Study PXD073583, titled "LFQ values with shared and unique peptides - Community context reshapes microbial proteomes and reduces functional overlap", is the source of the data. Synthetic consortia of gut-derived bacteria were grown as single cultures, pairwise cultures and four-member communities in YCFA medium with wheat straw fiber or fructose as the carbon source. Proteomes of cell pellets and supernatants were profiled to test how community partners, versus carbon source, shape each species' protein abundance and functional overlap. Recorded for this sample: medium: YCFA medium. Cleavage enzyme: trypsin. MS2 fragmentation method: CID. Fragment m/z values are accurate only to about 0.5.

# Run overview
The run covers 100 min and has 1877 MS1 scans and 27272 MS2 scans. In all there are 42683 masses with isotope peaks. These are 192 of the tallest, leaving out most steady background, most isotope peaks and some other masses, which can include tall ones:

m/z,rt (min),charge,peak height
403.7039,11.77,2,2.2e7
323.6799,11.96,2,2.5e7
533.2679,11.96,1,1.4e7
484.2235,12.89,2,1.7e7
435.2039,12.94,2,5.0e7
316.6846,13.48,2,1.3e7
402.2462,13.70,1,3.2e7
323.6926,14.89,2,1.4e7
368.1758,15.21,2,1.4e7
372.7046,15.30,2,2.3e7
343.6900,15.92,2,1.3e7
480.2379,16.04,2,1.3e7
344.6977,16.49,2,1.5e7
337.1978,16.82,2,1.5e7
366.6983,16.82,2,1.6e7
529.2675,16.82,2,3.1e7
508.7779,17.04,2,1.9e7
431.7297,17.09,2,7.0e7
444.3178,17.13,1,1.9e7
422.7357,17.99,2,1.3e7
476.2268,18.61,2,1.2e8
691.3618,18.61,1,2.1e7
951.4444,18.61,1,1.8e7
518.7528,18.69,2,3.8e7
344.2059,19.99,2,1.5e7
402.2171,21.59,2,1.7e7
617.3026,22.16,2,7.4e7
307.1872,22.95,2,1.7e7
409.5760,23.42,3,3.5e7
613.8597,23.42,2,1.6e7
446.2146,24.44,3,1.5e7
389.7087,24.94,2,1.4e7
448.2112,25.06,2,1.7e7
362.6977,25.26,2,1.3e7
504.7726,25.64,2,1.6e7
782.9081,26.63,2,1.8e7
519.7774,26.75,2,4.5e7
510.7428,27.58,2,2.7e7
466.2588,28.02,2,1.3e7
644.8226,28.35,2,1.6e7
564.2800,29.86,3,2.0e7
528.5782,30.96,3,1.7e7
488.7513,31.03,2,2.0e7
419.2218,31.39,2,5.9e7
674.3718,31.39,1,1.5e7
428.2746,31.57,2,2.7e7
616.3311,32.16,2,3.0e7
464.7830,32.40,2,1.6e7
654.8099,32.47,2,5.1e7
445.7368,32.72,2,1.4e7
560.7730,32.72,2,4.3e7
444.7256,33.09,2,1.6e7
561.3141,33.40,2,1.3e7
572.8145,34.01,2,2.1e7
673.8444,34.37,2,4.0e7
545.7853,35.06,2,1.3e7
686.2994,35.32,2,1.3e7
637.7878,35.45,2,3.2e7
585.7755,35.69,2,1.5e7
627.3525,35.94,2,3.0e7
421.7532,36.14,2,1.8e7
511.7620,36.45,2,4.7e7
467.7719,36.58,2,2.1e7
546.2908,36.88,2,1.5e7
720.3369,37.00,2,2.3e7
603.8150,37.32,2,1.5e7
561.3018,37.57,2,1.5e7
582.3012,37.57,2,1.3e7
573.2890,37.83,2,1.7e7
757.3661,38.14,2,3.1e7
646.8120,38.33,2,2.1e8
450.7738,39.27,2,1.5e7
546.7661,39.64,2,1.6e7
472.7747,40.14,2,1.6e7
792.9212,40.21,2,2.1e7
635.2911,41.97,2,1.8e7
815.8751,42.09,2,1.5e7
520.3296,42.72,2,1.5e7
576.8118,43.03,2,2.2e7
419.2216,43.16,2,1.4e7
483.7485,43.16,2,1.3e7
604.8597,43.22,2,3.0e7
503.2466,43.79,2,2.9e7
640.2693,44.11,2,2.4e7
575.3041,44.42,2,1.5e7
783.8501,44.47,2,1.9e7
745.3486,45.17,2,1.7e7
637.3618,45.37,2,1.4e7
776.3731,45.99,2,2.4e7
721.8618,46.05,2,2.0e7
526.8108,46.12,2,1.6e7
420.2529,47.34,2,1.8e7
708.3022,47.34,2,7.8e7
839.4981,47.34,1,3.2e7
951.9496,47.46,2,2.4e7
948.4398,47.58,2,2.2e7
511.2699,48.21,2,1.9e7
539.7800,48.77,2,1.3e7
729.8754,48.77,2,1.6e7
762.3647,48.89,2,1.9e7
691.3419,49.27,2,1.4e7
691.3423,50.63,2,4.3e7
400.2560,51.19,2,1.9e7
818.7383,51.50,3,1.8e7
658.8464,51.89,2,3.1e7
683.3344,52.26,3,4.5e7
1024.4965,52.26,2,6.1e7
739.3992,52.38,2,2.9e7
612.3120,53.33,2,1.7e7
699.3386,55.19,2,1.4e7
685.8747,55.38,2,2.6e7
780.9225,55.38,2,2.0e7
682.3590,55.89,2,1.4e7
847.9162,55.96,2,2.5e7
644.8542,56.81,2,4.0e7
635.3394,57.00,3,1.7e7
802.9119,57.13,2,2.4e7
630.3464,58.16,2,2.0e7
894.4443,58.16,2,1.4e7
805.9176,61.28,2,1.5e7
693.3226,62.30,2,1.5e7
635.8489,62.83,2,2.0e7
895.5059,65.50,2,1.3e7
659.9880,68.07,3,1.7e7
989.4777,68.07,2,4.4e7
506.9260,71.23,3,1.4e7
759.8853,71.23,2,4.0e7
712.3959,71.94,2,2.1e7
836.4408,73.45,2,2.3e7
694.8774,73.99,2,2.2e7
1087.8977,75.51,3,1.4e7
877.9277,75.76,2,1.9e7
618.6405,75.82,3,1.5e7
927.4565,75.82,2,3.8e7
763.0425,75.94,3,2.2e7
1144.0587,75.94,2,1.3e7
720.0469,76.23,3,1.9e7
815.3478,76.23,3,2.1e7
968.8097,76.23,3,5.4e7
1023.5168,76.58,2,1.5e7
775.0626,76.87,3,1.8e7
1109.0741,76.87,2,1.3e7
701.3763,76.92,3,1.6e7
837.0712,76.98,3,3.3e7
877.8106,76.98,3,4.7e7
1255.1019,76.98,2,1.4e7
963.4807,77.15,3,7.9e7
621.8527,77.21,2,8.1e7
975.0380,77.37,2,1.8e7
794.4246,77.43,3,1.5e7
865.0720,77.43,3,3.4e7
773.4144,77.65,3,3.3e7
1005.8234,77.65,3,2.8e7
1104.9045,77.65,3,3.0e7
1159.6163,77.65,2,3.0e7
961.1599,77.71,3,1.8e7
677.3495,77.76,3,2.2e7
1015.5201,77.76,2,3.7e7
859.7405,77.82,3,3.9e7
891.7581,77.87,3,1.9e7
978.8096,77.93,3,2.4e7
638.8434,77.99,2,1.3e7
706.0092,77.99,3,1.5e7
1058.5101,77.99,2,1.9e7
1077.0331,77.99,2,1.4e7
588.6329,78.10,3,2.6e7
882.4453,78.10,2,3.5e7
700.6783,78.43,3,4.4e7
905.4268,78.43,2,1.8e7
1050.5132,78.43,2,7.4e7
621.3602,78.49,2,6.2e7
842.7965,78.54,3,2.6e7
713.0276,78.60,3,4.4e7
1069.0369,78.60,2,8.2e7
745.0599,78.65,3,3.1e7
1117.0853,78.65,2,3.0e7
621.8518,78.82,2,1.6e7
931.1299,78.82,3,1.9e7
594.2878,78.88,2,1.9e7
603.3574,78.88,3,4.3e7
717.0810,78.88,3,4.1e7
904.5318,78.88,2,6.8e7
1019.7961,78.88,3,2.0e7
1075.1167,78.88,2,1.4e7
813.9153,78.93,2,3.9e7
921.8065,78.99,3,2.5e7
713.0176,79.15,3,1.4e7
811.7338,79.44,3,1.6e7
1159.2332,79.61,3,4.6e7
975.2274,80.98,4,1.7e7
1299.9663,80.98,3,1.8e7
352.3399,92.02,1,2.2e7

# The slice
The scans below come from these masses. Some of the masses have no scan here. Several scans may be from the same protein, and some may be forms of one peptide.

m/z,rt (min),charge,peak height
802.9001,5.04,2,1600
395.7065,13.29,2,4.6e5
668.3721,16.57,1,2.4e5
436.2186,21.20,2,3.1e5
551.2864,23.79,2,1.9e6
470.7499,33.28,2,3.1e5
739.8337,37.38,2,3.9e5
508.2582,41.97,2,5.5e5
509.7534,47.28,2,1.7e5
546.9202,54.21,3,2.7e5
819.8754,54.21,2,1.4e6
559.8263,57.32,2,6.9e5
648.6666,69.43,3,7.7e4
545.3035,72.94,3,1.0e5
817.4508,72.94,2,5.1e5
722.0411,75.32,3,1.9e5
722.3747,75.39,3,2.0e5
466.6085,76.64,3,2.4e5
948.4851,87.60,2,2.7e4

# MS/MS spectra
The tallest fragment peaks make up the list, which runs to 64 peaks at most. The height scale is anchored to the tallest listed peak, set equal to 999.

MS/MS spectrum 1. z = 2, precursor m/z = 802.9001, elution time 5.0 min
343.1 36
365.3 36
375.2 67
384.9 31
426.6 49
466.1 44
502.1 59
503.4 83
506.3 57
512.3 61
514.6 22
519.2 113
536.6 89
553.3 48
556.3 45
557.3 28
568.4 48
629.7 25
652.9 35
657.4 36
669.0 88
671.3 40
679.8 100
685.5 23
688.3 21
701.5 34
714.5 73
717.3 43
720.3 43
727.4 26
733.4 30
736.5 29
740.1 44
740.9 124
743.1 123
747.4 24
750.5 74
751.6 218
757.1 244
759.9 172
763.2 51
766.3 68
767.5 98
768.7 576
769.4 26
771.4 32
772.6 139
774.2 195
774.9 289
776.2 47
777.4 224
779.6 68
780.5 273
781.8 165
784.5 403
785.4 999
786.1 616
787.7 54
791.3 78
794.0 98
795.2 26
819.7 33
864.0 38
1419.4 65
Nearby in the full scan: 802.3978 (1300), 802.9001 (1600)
Best candidate: no peptide assigned

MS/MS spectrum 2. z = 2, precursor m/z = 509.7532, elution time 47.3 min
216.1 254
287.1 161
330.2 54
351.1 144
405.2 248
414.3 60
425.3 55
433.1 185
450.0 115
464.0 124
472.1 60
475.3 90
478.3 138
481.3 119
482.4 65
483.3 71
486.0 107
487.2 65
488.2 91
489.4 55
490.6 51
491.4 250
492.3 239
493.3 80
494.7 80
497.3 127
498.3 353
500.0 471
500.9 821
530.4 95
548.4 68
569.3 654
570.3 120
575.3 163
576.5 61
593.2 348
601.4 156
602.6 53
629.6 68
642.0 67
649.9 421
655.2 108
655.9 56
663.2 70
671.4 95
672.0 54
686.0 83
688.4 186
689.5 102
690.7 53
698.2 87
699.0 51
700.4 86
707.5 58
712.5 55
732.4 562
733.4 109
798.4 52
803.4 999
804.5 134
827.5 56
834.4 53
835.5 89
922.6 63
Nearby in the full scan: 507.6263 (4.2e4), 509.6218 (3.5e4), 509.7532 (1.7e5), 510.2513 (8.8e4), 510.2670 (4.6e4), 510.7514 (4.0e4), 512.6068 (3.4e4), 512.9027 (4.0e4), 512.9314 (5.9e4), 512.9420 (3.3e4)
Best candidate: TNAYAFFGK (firm)
From: Acetolactate synthase-1/2/3 large subunit (SAMN02745229_02756, A0A1M5ZVY9, Butyrivibrio fibrisolvens)
Explained peaks: 216.1: b(2), 287.1: b(3), 351.1: y(3), 433.1: b(4)-NH3, 498.3: y(4), 500.9: precursor-H2O(2+), 569.3: y(5), 570.3: y(5) iso1, 732.4: y(6), 733.4: y(6) iso1, 798.4: b(7)-NH3, 803.4: y(7), 804.5: y(7) iso1

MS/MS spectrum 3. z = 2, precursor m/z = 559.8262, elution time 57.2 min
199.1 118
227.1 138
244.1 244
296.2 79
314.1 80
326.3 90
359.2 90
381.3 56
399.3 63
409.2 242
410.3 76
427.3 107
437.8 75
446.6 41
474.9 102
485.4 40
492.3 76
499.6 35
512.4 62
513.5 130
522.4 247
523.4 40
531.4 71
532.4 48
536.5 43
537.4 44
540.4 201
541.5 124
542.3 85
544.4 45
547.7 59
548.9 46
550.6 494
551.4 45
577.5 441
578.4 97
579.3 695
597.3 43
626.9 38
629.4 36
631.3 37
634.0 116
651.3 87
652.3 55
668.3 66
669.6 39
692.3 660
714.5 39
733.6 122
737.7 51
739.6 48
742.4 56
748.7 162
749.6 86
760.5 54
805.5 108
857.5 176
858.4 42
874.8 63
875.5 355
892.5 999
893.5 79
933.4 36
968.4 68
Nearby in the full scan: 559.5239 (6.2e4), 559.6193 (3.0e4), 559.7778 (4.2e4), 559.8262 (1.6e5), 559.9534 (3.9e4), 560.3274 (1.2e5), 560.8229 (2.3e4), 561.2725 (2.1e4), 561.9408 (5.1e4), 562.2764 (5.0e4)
Best candidate: LLSIIGYDPK (firm)
From: MutS domain V (SAMN02745229_01046, A0A1M5WK65, Butyrivibrio fibrisolvens)
Explained peaks: 199.1: a(2), 227.1: b(2) or y(2)-NH3, 244.1: y(2), 296.2: b(3)-H2O, 314.1: b(3), 359.2: y(3), 399.3: a(4), 409.2: b(4)-H2O, 427.3: b(4), 512.4: a(5), 522.4: y(4) or b(5)-H2O, 540.4: b(5), 550.6: precursor-H2O(2+), 579.3: y(5), 597.3: b(6), 692.3: y(6), 742.4: b(7)-H2O, 760.5: b(7), 805.5: y(7), 857.5: b(8)-H2O, 858.4: b(8)-H2O iso1, 875.5: b(8), 892.5: y(8), 893.5: y(8) iso1

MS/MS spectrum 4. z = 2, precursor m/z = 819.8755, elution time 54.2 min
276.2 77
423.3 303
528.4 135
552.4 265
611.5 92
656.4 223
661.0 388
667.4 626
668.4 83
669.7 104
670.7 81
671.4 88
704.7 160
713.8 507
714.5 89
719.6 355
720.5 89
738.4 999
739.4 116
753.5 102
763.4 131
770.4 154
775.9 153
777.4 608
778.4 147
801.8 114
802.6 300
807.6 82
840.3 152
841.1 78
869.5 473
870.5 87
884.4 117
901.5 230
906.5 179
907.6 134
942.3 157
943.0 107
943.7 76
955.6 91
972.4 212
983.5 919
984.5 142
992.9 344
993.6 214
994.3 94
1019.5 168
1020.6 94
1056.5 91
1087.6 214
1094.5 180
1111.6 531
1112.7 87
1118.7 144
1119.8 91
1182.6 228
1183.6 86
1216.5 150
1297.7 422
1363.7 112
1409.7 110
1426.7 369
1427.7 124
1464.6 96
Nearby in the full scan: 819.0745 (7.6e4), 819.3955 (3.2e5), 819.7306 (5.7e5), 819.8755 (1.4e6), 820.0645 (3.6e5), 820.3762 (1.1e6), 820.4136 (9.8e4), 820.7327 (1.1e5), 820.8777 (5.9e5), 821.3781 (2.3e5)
Best candidate: IVEDAQNMADEFTR (firm)
From: MutS domain V (SAMN02745229_01046, A0A1M5WK65, Butyrivibrio fibrisolvens)
Explained peaks: 276.2: y(2), 423.3: y(3), 528.4: b(5), 552.4: y(4), 656.4: b(6), 667.4: y(5), 668.4: y(5) iso1, 713.8: y(12)(2+), 738.4: y(6), 739.4: y(6) iso1, 753.5: b(7)-NH3, 763.4: y(13)(2+), 770.4: b(7), 869.5: y(7), 870.5: y(7) iso1, 884.4: b(8)-NH3, 901.5: b(8), 972.4: b(9), 983.5: y(8), 984.5: y(8) iso1, 1087.6: b(10), 1094.5: y(9)-NH3, 1111.6: y(9), 1112.7: y(9) iso1, 1182.6: y(10), 1183.6: y(10) iso1, 1216.5: b(11), 1297.7: y(11), 1363.7: b(12), 1426.7: y(12), 1427.7: y(12) iso1, 1464.6: b(13)

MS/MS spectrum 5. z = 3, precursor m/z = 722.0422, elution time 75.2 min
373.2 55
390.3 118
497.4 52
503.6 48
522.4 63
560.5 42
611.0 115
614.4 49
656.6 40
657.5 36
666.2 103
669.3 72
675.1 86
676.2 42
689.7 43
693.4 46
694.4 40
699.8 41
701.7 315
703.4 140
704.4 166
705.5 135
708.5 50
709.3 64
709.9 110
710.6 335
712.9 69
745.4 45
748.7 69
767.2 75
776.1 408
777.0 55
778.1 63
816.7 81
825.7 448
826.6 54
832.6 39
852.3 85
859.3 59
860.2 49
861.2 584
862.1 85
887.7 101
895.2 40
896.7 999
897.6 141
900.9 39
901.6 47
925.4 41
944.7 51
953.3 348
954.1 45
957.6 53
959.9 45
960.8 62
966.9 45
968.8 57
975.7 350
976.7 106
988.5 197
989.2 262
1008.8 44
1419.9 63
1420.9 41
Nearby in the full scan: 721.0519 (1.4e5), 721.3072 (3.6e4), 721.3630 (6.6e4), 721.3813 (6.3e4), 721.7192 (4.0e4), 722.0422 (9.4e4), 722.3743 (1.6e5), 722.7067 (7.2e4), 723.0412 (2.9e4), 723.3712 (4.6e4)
Best candidate: TSAIAAVMAQTIHTVNASSYK (firm)
From: MutS domain V (SAMN02745229_01046, A0A1M5WK65, Butyrivibrio fibrisolvens)
Explained peaks: 373.2: b(4), 497.4: b(6)-H2O, 560.5: y(10)(2+), 611.0: y(11)(2+), 614.4: b(7), 666.2: y(12)-H2O(2+) or y(12)-NH3(2+), 669.3: y(6), 675.1: y(12)(2+), 710.6: y(13)(2+), 745.4: b(8), 748.7: b(15)(2+), 776.1: y(14)(2+), 816.7: y(15)-H2O(2+) or b(9), 825.7: y(15)(2+), 861.2: y(16)(2+), 887.7: y(17)-H2O(2+), 896.7: y(17)(2+), 953.3: y(18)(2+), 988.5: y(19)(2+) or y(9)-H2O, 1419.9: y(13), 1420.9: y(13) iso1

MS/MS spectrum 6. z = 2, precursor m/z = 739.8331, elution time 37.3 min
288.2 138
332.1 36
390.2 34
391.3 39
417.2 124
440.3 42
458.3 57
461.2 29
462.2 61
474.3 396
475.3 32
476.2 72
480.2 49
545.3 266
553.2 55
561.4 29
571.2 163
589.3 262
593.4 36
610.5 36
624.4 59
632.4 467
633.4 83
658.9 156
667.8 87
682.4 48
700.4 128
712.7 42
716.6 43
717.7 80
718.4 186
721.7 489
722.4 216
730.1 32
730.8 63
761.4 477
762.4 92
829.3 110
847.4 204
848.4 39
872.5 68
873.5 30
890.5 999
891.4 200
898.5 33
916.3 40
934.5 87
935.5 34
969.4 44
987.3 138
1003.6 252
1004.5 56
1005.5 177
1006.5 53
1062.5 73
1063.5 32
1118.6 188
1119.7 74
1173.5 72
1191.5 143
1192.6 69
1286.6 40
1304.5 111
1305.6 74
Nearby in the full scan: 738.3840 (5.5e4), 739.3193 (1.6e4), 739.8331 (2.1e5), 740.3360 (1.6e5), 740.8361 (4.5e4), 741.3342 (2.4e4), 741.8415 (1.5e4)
Best candidate: GSSEDIEESAGEIR (firm)
From: Acetolactate synthase-1/2/3 large subunit (SAMN02745229_02756, A0A1M5ZVY9, Butyrivibrio fibrisolvens)
Explained peaks: 288.2: y(2), 417.2: y(3), 458.3: b(5)-H2O, 474.3: y(4), 475.3: y(4) iso1, 476.2: b(5), 545.3: y(5), 561.4: a(6), 571.2: b(6)-H2O, 589.3: b(6), 624.4: y(11)(2+), 632.4: y(6), 633.4: y(6) iso1, 658.9: y(12)-H2O(2+), 667.8: y(12)(2+), 700.4: b(7)-H2O, 718.4: b(7), 730.8: precursor-H2O(2+), 761.4: y(7), 762.4: y(7) iso1, 829.3: b(8)-H2O, 847.4: b(8), 848.4: b(8) iso1, 872.5: y(8)-H2O, 890.5: y(8), 891.4: y(8) iso1, 916.3: b(9)-H2O, 934.5: b(9), 935.5: b(9) iso1, 1003.6: y(9), 1004.5: y(9) iso1, 1005.5: b(10), 1006.5: b(10) iso1, 1062.5: b(11), 1063.5: b(11) iso1, 1118.6: y(10), 1119.7: y(10) iso1, 1173.5: b(12)-H2O, 1191.5: b(12), 1192.6: b(12) iso1, 1286.6: b(13)-H2O, 1304.5: b(13), 1305.6: b(13) iso1

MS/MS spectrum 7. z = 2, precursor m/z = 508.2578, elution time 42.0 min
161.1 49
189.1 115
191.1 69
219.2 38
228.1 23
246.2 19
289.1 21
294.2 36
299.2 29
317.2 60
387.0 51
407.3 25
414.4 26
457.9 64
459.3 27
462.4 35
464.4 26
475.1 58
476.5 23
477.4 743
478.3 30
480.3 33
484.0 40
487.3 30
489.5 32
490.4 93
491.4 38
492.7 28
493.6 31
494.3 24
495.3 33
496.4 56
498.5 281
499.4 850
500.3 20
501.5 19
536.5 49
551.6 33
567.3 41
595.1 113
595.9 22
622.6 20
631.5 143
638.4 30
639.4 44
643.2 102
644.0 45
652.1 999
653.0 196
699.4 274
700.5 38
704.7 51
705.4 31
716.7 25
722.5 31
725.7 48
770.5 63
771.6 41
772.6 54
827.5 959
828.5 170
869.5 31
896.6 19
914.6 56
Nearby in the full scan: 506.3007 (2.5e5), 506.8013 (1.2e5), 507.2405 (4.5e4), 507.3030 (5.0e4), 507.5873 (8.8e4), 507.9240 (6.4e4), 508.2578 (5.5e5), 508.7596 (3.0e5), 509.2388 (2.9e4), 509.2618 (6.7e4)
Best candidate: TSGAYEIFK (firm)
From: Acetolactate synthase-1/2/3 large subunit (SAMN02745229_02756, A0A1M5ZVY9, Butyrivibrio fibrisolvens)
Explained peaks: 161.1: a(2), 189.1: b(2), 228.1: b(3)-H2O, 246.2: b(3), 294.2: y(2), 299.2: b(4)-H2O, 317.2: b(4), 407.3: y(3), 480.3: b(5), 499.4: precursor-H2O(2+), 699.4: y(5), 700.5: y(5) iso1, 722.5: b(7), 770.5: y(6), 827.5: y(7), 828.5: y(7) iso1, 869.5: b(8), 896.6: y(8)-H2O

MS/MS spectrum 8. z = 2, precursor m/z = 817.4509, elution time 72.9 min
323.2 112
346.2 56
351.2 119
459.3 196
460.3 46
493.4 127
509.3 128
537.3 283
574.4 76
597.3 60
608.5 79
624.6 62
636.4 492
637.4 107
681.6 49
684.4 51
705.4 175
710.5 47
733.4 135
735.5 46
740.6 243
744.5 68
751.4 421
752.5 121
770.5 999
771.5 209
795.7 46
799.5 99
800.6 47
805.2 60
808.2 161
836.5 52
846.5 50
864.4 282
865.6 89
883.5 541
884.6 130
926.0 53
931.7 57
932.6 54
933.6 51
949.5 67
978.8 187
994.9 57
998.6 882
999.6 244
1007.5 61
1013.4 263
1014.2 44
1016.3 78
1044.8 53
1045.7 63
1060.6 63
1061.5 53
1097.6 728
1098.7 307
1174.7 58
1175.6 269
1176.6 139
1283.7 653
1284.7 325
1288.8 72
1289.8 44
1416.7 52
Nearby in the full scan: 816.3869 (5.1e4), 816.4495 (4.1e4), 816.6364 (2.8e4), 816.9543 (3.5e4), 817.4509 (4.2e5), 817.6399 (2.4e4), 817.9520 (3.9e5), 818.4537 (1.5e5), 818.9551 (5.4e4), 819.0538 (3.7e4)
Best candidate: PGPVWVDIPVDIQAK (firm)
From: Acetolactate synthase-1/2/3 large subunit (SAMN02745229_02756, A0A1M5ZVY9, Butyrivibrio fibrisolvens)
Explained peaks: 323.2: a(4), 346.2: y(3), 351.2: b(4), 459.3: y(4), 460.3: y(4) iso1, 509.3: a(5), 537.3: b(5), 574.4: y(5), 608.5: a(6), 636.4: b(6), 637.4: b(6) iso1, 733.4: b(7)-H2O, 740.6: y(13)(2+), 751.4: b(7), 752.5: b(7) iso1, 770.5: y(7), 771.5: y(7) iso1, 836.5: a(8), 846.5: b(8)-H2O, 864.4: b(8), 883.5: y(8), 884.6: y(8) iso1, 998.6: y(9), 999.6: y(9) iso1, 1060.6: b(10), 1061.5: b(10) iso1, 1097.6: y(10), 1098.7: y(10) iso1, 1175.6: b(11), 1176.6: b(11) iso1, 1283.7: y(11), 1284.7: y(11) iso1, 1288.8: b(12), 1289.8: b(12) iso1, 1416.7: b(13)

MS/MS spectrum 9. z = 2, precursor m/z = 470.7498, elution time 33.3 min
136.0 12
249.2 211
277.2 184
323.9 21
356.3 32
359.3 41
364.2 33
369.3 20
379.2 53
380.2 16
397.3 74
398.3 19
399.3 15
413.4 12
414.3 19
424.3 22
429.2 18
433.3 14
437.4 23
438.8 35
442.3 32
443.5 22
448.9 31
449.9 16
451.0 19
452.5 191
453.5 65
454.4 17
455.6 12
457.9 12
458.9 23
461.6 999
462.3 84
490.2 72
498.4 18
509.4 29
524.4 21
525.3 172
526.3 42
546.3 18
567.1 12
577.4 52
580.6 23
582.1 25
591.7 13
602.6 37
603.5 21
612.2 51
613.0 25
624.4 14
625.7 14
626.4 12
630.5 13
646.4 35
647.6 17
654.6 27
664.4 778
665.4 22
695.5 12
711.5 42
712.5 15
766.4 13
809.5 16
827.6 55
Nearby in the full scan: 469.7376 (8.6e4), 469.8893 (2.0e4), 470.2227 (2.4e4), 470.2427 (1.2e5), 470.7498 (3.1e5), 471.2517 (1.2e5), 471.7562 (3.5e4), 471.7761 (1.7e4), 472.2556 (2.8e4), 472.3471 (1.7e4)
Best candidate: IYSSMALR (firm)
From: MutS domain V (SAMN02745229_01046, A0A1M5WK65, Butyrivibrio fibrisolvens)
Explained peaks: 249.2: a(2), 277.2: b(2), 359.3: y(3), 364.2: b(3), 461.6: precursor-H2O(2+), 490.2: y(4), 577.4: y(5), 646.4: y(6)-H2O, 664.4: y(6), 665.4: y(6) iso1

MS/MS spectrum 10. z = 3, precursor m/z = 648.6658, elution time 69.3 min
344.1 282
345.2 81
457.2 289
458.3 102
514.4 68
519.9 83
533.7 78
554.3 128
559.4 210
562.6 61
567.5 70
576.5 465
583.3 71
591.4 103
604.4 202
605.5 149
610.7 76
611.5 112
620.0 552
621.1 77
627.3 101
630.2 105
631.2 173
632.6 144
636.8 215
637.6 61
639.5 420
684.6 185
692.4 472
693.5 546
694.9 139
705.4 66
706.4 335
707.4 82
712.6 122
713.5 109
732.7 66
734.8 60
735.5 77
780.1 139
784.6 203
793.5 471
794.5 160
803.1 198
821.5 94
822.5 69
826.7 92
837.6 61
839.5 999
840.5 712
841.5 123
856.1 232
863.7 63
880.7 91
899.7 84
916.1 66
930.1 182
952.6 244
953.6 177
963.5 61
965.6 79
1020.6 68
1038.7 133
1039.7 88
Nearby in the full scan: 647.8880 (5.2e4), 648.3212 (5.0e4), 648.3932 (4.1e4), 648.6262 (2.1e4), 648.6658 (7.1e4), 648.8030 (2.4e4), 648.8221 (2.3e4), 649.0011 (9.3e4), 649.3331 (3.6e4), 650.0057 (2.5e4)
Best candidate: HFVGIGPESGGLSFPDLSK (firm)
From: Acetolactate synthase-1/2/3 large subunit (SAMN02745229_02756, A0A1M5ZVY9, Butyrivibrio fibrisolvens)
Explained peaks: 519.9: b(11)(2+), 554.3: b(5) or y(11)(2+), 559.4: y(5), 567.5: b(12)-H2O(2+), 576.5: b(12)(2+), 611.5: b(6), 620.0: b(13)(2+), 684.6: b(14)-H2O(2+), 693.5: b(14)(2+), 706.4: y(6), 707.4: y(6) iso1, 793.5: y(7), 794.5: y(7) iso1, 837.6: b(8), 856.1: b(17)(2+), 899.7: b(18)(2+), 1038.7: b(11), 1039.7: b(11) iso1

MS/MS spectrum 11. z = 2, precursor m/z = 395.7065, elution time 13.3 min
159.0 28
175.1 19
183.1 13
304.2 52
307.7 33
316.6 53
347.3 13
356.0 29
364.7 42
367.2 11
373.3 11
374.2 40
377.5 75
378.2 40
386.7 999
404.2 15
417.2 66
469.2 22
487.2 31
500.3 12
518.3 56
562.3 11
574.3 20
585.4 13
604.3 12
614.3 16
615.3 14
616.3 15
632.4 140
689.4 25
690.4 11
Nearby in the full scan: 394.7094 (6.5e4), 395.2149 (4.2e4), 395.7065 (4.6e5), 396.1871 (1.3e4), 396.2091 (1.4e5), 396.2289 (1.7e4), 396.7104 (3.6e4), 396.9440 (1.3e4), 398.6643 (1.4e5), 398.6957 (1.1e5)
Best candidate: GTNTIER (good)
From: MutS domain V (SAMN02745229_01046, A0A1M5WK65, Butyrivibrio fibrisolvens)
Explained peaks: 159.0: b(2), 175.1: y(1), 304.2: y(2), 307.7: y(5)-H2O(2+), 316.6: y(5)(2+), 374.2: b(4), 386.7: precursor-H2O(2+), 417.2: y(3), 469.2: b(5)-H2O, 487.2: b(5), 518.3: y(4), 616.3: b(6), 632.4: y(5)

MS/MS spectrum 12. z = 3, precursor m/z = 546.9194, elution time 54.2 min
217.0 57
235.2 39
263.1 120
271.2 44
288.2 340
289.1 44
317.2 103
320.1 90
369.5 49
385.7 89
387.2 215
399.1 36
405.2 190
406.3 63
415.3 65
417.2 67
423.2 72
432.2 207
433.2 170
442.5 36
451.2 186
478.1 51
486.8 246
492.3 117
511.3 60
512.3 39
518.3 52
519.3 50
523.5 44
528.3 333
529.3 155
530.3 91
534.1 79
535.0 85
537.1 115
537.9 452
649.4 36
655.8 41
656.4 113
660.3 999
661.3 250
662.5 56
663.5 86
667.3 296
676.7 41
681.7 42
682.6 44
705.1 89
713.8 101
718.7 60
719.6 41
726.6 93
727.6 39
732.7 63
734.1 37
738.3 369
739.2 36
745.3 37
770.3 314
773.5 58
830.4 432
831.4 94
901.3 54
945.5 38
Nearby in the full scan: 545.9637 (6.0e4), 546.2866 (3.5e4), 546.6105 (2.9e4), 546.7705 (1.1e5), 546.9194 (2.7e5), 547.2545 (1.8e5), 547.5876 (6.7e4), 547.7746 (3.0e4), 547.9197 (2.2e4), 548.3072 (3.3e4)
The same neutral mass as scan 4, at another charge and at about the same time. Recurring here: that scan's b(5), b(6), b(7), b(8), y(3), y(5), y(6) and y(12)(2+).
Best candidate: IVEDAQNMADEFTR (firm)
From: MutS domain V (SAMN02745229_01046, A0A1M5WK65, Butyrivibrio fibrisolvens)
Explained peaks: 385.7: b(7)(2+), 405.2: y(3)-H2O, 423.2: y(3), 451.2: b(8)(2+), 486.8: b(9)(2+), 492.3: y(8)(2+), 528.3: b(5), 529.3: b(5) iso1, 656.4: b(6), 667.3: y(5), 705.1: y(12)-H2O(2+), 713.8: y(12)(2+), 738.3: y(6), 739.2: y(6) iso1, 770.3: b(7), 901.3: b(8)

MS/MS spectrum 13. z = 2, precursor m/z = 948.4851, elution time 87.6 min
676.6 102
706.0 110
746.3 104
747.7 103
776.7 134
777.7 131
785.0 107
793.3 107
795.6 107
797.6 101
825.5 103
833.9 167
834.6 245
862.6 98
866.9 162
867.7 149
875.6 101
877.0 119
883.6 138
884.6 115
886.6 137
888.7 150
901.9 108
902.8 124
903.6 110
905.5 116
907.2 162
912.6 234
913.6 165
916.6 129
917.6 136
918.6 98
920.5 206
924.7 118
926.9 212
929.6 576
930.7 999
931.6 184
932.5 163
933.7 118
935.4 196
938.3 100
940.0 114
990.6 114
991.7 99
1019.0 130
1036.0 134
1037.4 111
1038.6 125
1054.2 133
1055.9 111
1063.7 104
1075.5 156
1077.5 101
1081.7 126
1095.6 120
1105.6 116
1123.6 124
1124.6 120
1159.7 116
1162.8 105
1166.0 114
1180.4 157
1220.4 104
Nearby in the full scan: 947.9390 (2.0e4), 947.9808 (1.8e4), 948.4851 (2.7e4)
Best candidate: no confident match

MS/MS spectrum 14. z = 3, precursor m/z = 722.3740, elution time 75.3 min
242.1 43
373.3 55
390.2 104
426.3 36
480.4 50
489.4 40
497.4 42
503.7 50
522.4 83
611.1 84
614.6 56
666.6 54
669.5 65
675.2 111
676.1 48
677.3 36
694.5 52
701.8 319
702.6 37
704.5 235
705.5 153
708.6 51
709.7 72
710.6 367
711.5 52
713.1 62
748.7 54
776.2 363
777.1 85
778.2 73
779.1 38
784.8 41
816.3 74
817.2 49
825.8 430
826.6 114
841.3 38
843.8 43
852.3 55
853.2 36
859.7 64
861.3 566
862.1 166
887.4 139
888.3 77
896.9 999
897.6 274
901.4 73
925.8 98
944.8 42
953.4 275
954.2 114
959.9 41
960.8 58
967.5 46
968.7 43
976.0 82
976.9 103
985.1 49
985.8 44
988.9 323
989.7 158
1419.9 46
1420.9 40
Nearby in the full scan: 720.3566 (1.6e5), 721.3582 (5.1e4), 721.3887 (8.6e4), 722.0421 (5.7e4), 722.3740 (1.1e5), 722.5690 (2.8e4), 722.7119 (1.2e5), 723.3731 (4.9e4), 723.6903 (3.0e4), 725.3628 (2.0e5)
Best candidate: TSAIAAVMAQTIHTVNASSYK via the M+1 peak (tentative) or TSAIAAVMAQ[Deamidated]TIHTVNASSYK (speculative) or TSAIAAVMAQTIHTVN[Deamidated]ASSYK (speculative)
From: MutS domain V (SAMN02745229_01046, A0A1M5WK65, Butyrivibrio fibrisolvens)
Explained peaks, taking the likeliest candidate: 242.1: b(3)-H2O, 373.3: b(4), 497.4: b(6)-H2O, 503.7: y(9)(2+), 611.1: y(11)(2+), 669.5: y(6), 675.2: y(12)(2+), 710.6: y(13)(2+), 748.7: b(15)(2+), 776.2: y(14)(2+), 816.3: b(9), 817.2: b(9) iso1, 825.8: y(15)(2+), 861.3: y(16)(2+), 887.4: y(17)-H2O(2+), 896.9: y(17)(2+), 953.4: y(18)(2+), 988.9: y(19)(2+), 1419.9: y(13), 1420.9: y(13) iso1

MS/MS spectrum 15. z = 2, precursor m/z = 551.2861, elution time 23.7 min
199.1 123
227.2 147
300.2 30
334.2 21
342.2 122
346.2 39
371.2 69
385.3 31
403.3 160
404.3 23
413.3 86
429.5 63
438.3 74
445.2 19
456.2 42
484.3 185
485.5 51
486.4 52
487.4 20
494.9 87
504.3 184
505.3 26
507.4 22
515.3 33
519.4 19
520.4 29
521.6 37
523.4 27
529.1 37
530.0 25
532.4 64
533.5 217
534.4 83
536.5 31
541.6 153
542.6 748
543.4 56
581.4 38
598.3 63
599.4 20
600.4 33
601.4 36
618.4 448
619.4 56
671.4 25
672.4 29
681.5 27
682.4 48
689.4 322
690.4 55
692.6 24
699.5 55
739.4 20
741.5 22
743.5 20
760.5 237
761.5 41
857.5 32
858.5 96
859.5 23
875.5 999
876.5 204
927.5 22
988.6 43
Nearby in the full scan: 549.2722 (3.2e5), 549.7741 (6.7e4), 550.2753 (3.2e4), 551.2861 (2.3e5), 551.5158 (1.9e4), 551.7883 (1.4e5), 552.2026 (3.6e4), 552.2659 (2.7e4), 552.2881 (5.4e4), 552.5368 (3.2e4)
Best candidate: ILDAANTGGNR (firm)
From: MutS domain V (SAMN02745229_01046, A0A1M5WK65, Butyrivibrio fibrisolvens)
Explained peaks: 199.1: a(2), 227.2: b(2), 342.2: b(3), 346.2: y(3), 403.3: y(4), 404.3: y(4) iso1, 413.3: b(4), 484.3: b(5), 485.5: b(5) iso1, 494.9: y(10)(2+), 504.3: y(5), 505.3: y(5) iso1, 542.6: precursor-H2O(2+), 581.4: b(6)-NH3, 598.3: b(6), 599.4: b(6) iso1, 600.4: y(6)-H2O, 618.4: y(6), 619.4: y(6) iso1, 672.4: y(7)-NH3, 681.5: b(7)-H2O, 682.4: b(7)-NH3, 689.4: y(7), 690.4: y(7) iso1, 699.5: b(7), 739.4: b(8)-NH3, 743.5: y(8)-NH3, 760.5: y(8), 761.5: y(8) iso1, 857.5: y(9)-H2O, 858.5: y(9)-NH3, 859.5: y(9)-NH3 iso1, 875.5: y(9), 876.5: y(9) iso1, 927.5: b(10), 988.6: y(10)

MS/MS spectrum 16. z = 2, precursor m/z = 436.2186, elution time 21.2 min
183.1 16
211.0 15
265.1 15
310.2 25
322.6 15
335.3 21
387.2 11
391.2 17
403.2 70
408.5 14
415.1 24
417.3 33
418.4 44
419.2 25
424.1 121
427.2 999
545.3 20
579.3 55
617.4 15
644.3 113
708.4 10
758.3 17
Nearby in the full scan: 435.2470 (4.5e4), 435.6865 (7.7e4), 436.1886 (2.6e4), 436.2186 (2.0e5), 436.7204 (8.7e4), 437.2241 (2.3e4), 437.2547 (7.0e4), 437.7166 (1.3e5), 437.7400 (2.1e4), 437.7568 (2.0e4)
Best candidate: QVGYNYK (good)
From: Acetolactate synthase-1/2/3 large subunit (SAMN02745229_02756, A0A1M5ZVY9, Butyrivibrio fibrisolvens)
Explained peaks: 310.2: y(2), 424.1: y(3), 427.2: precursor-H2O(2+), 545.3: b(5)-NH3, 644.3: y(5)

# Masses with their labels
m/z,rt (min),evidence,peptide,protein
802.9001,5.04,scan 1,no label,-
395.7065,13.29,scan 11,GTNTIER,MutS domain V (A0A1M5WK65)
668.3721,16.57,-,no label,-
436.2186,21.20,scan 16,QVGYNYK,Acetolactate synthase-1/2/3 large subunit (A0A1M5ZVY9)
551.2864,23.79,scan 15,ILDAANTGGNR,MutS domain V (A0A1M5WK65)
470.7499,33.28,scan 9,IYSSMALR,MutS domain V (A0A1M5WK65)
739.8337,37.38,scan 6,GSSEDIEESAGEIR,Acetolactate synthase-1/2/3 large subunit (A0A1M5ZVY9)
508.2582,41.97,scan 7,TSGAYEIFK,Acetolactate synthase-1/2/3 large subunit (A0A1M5ZVY9)
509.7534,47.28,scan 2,TNAYAFFGK,Acetolactate synthase-1/2/3 large subunit (A0A1M5ZVY9)
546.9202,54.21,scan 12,IVEDAQNMADEFTR,MutS domain V (A0A1M5WK65)
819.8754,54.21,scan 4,IVEDAQNMADEFTR,MutS domain V (A0A1M5WK65)
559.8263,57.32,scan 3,LLSIIGYDPK,MutS domain V (A0A1M5WK65)
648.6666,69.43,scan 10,HFVGIGPESGGLSFPDLSK,Acetolactate synthase-1/2/3 large subunit (A0A1M5ZVY9)
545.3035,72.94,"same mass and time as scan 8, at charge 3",PGPVWVDIPVDIQAK,Acetolactate synthase-1/2/3 large subunit (A0A1M5ZVY9)
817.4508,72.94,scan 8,PGPVWVDIPVDIQAK,Acetolactate synthase-1/2/3 large subunit (A0A1M5ZVY9)
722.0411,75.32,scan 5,TSAIAAVMAQTIHTVNASSYK,MutS domain V (A0A1M5WK65)
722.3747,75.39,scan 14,TSAIAAVMAQTIHTVNASSYK via the M+1 peak (uncertain),MutS domain V (A0A1M5WK65)
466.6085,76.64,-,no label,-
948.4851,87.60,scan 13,no label,-

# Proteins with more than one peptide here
- Scans 2, 6, 7, 8, 10 and 16: 6 peptides of Acetolactate synthase-1/2/3 large subunit (SAMN02745229_02756, A0A1M5ZVY9, Butyrivibrio fibrisolvens). These scans cover residues 162-176, 227-235, 295-301, 381-394, 427-435 and 547-565 of its 648 residues.
- Scans 3, 4, 5, 9, 11, 12, 14 and 15: 6 peptides of MutS domain V (SAMN02745229_01046, A0A1M5WK65, Butyrivibrio fibrisolvens). These scans cover residues 384-404, 410-417, 437-447, 458-464 and 532-555 of its 561 residues.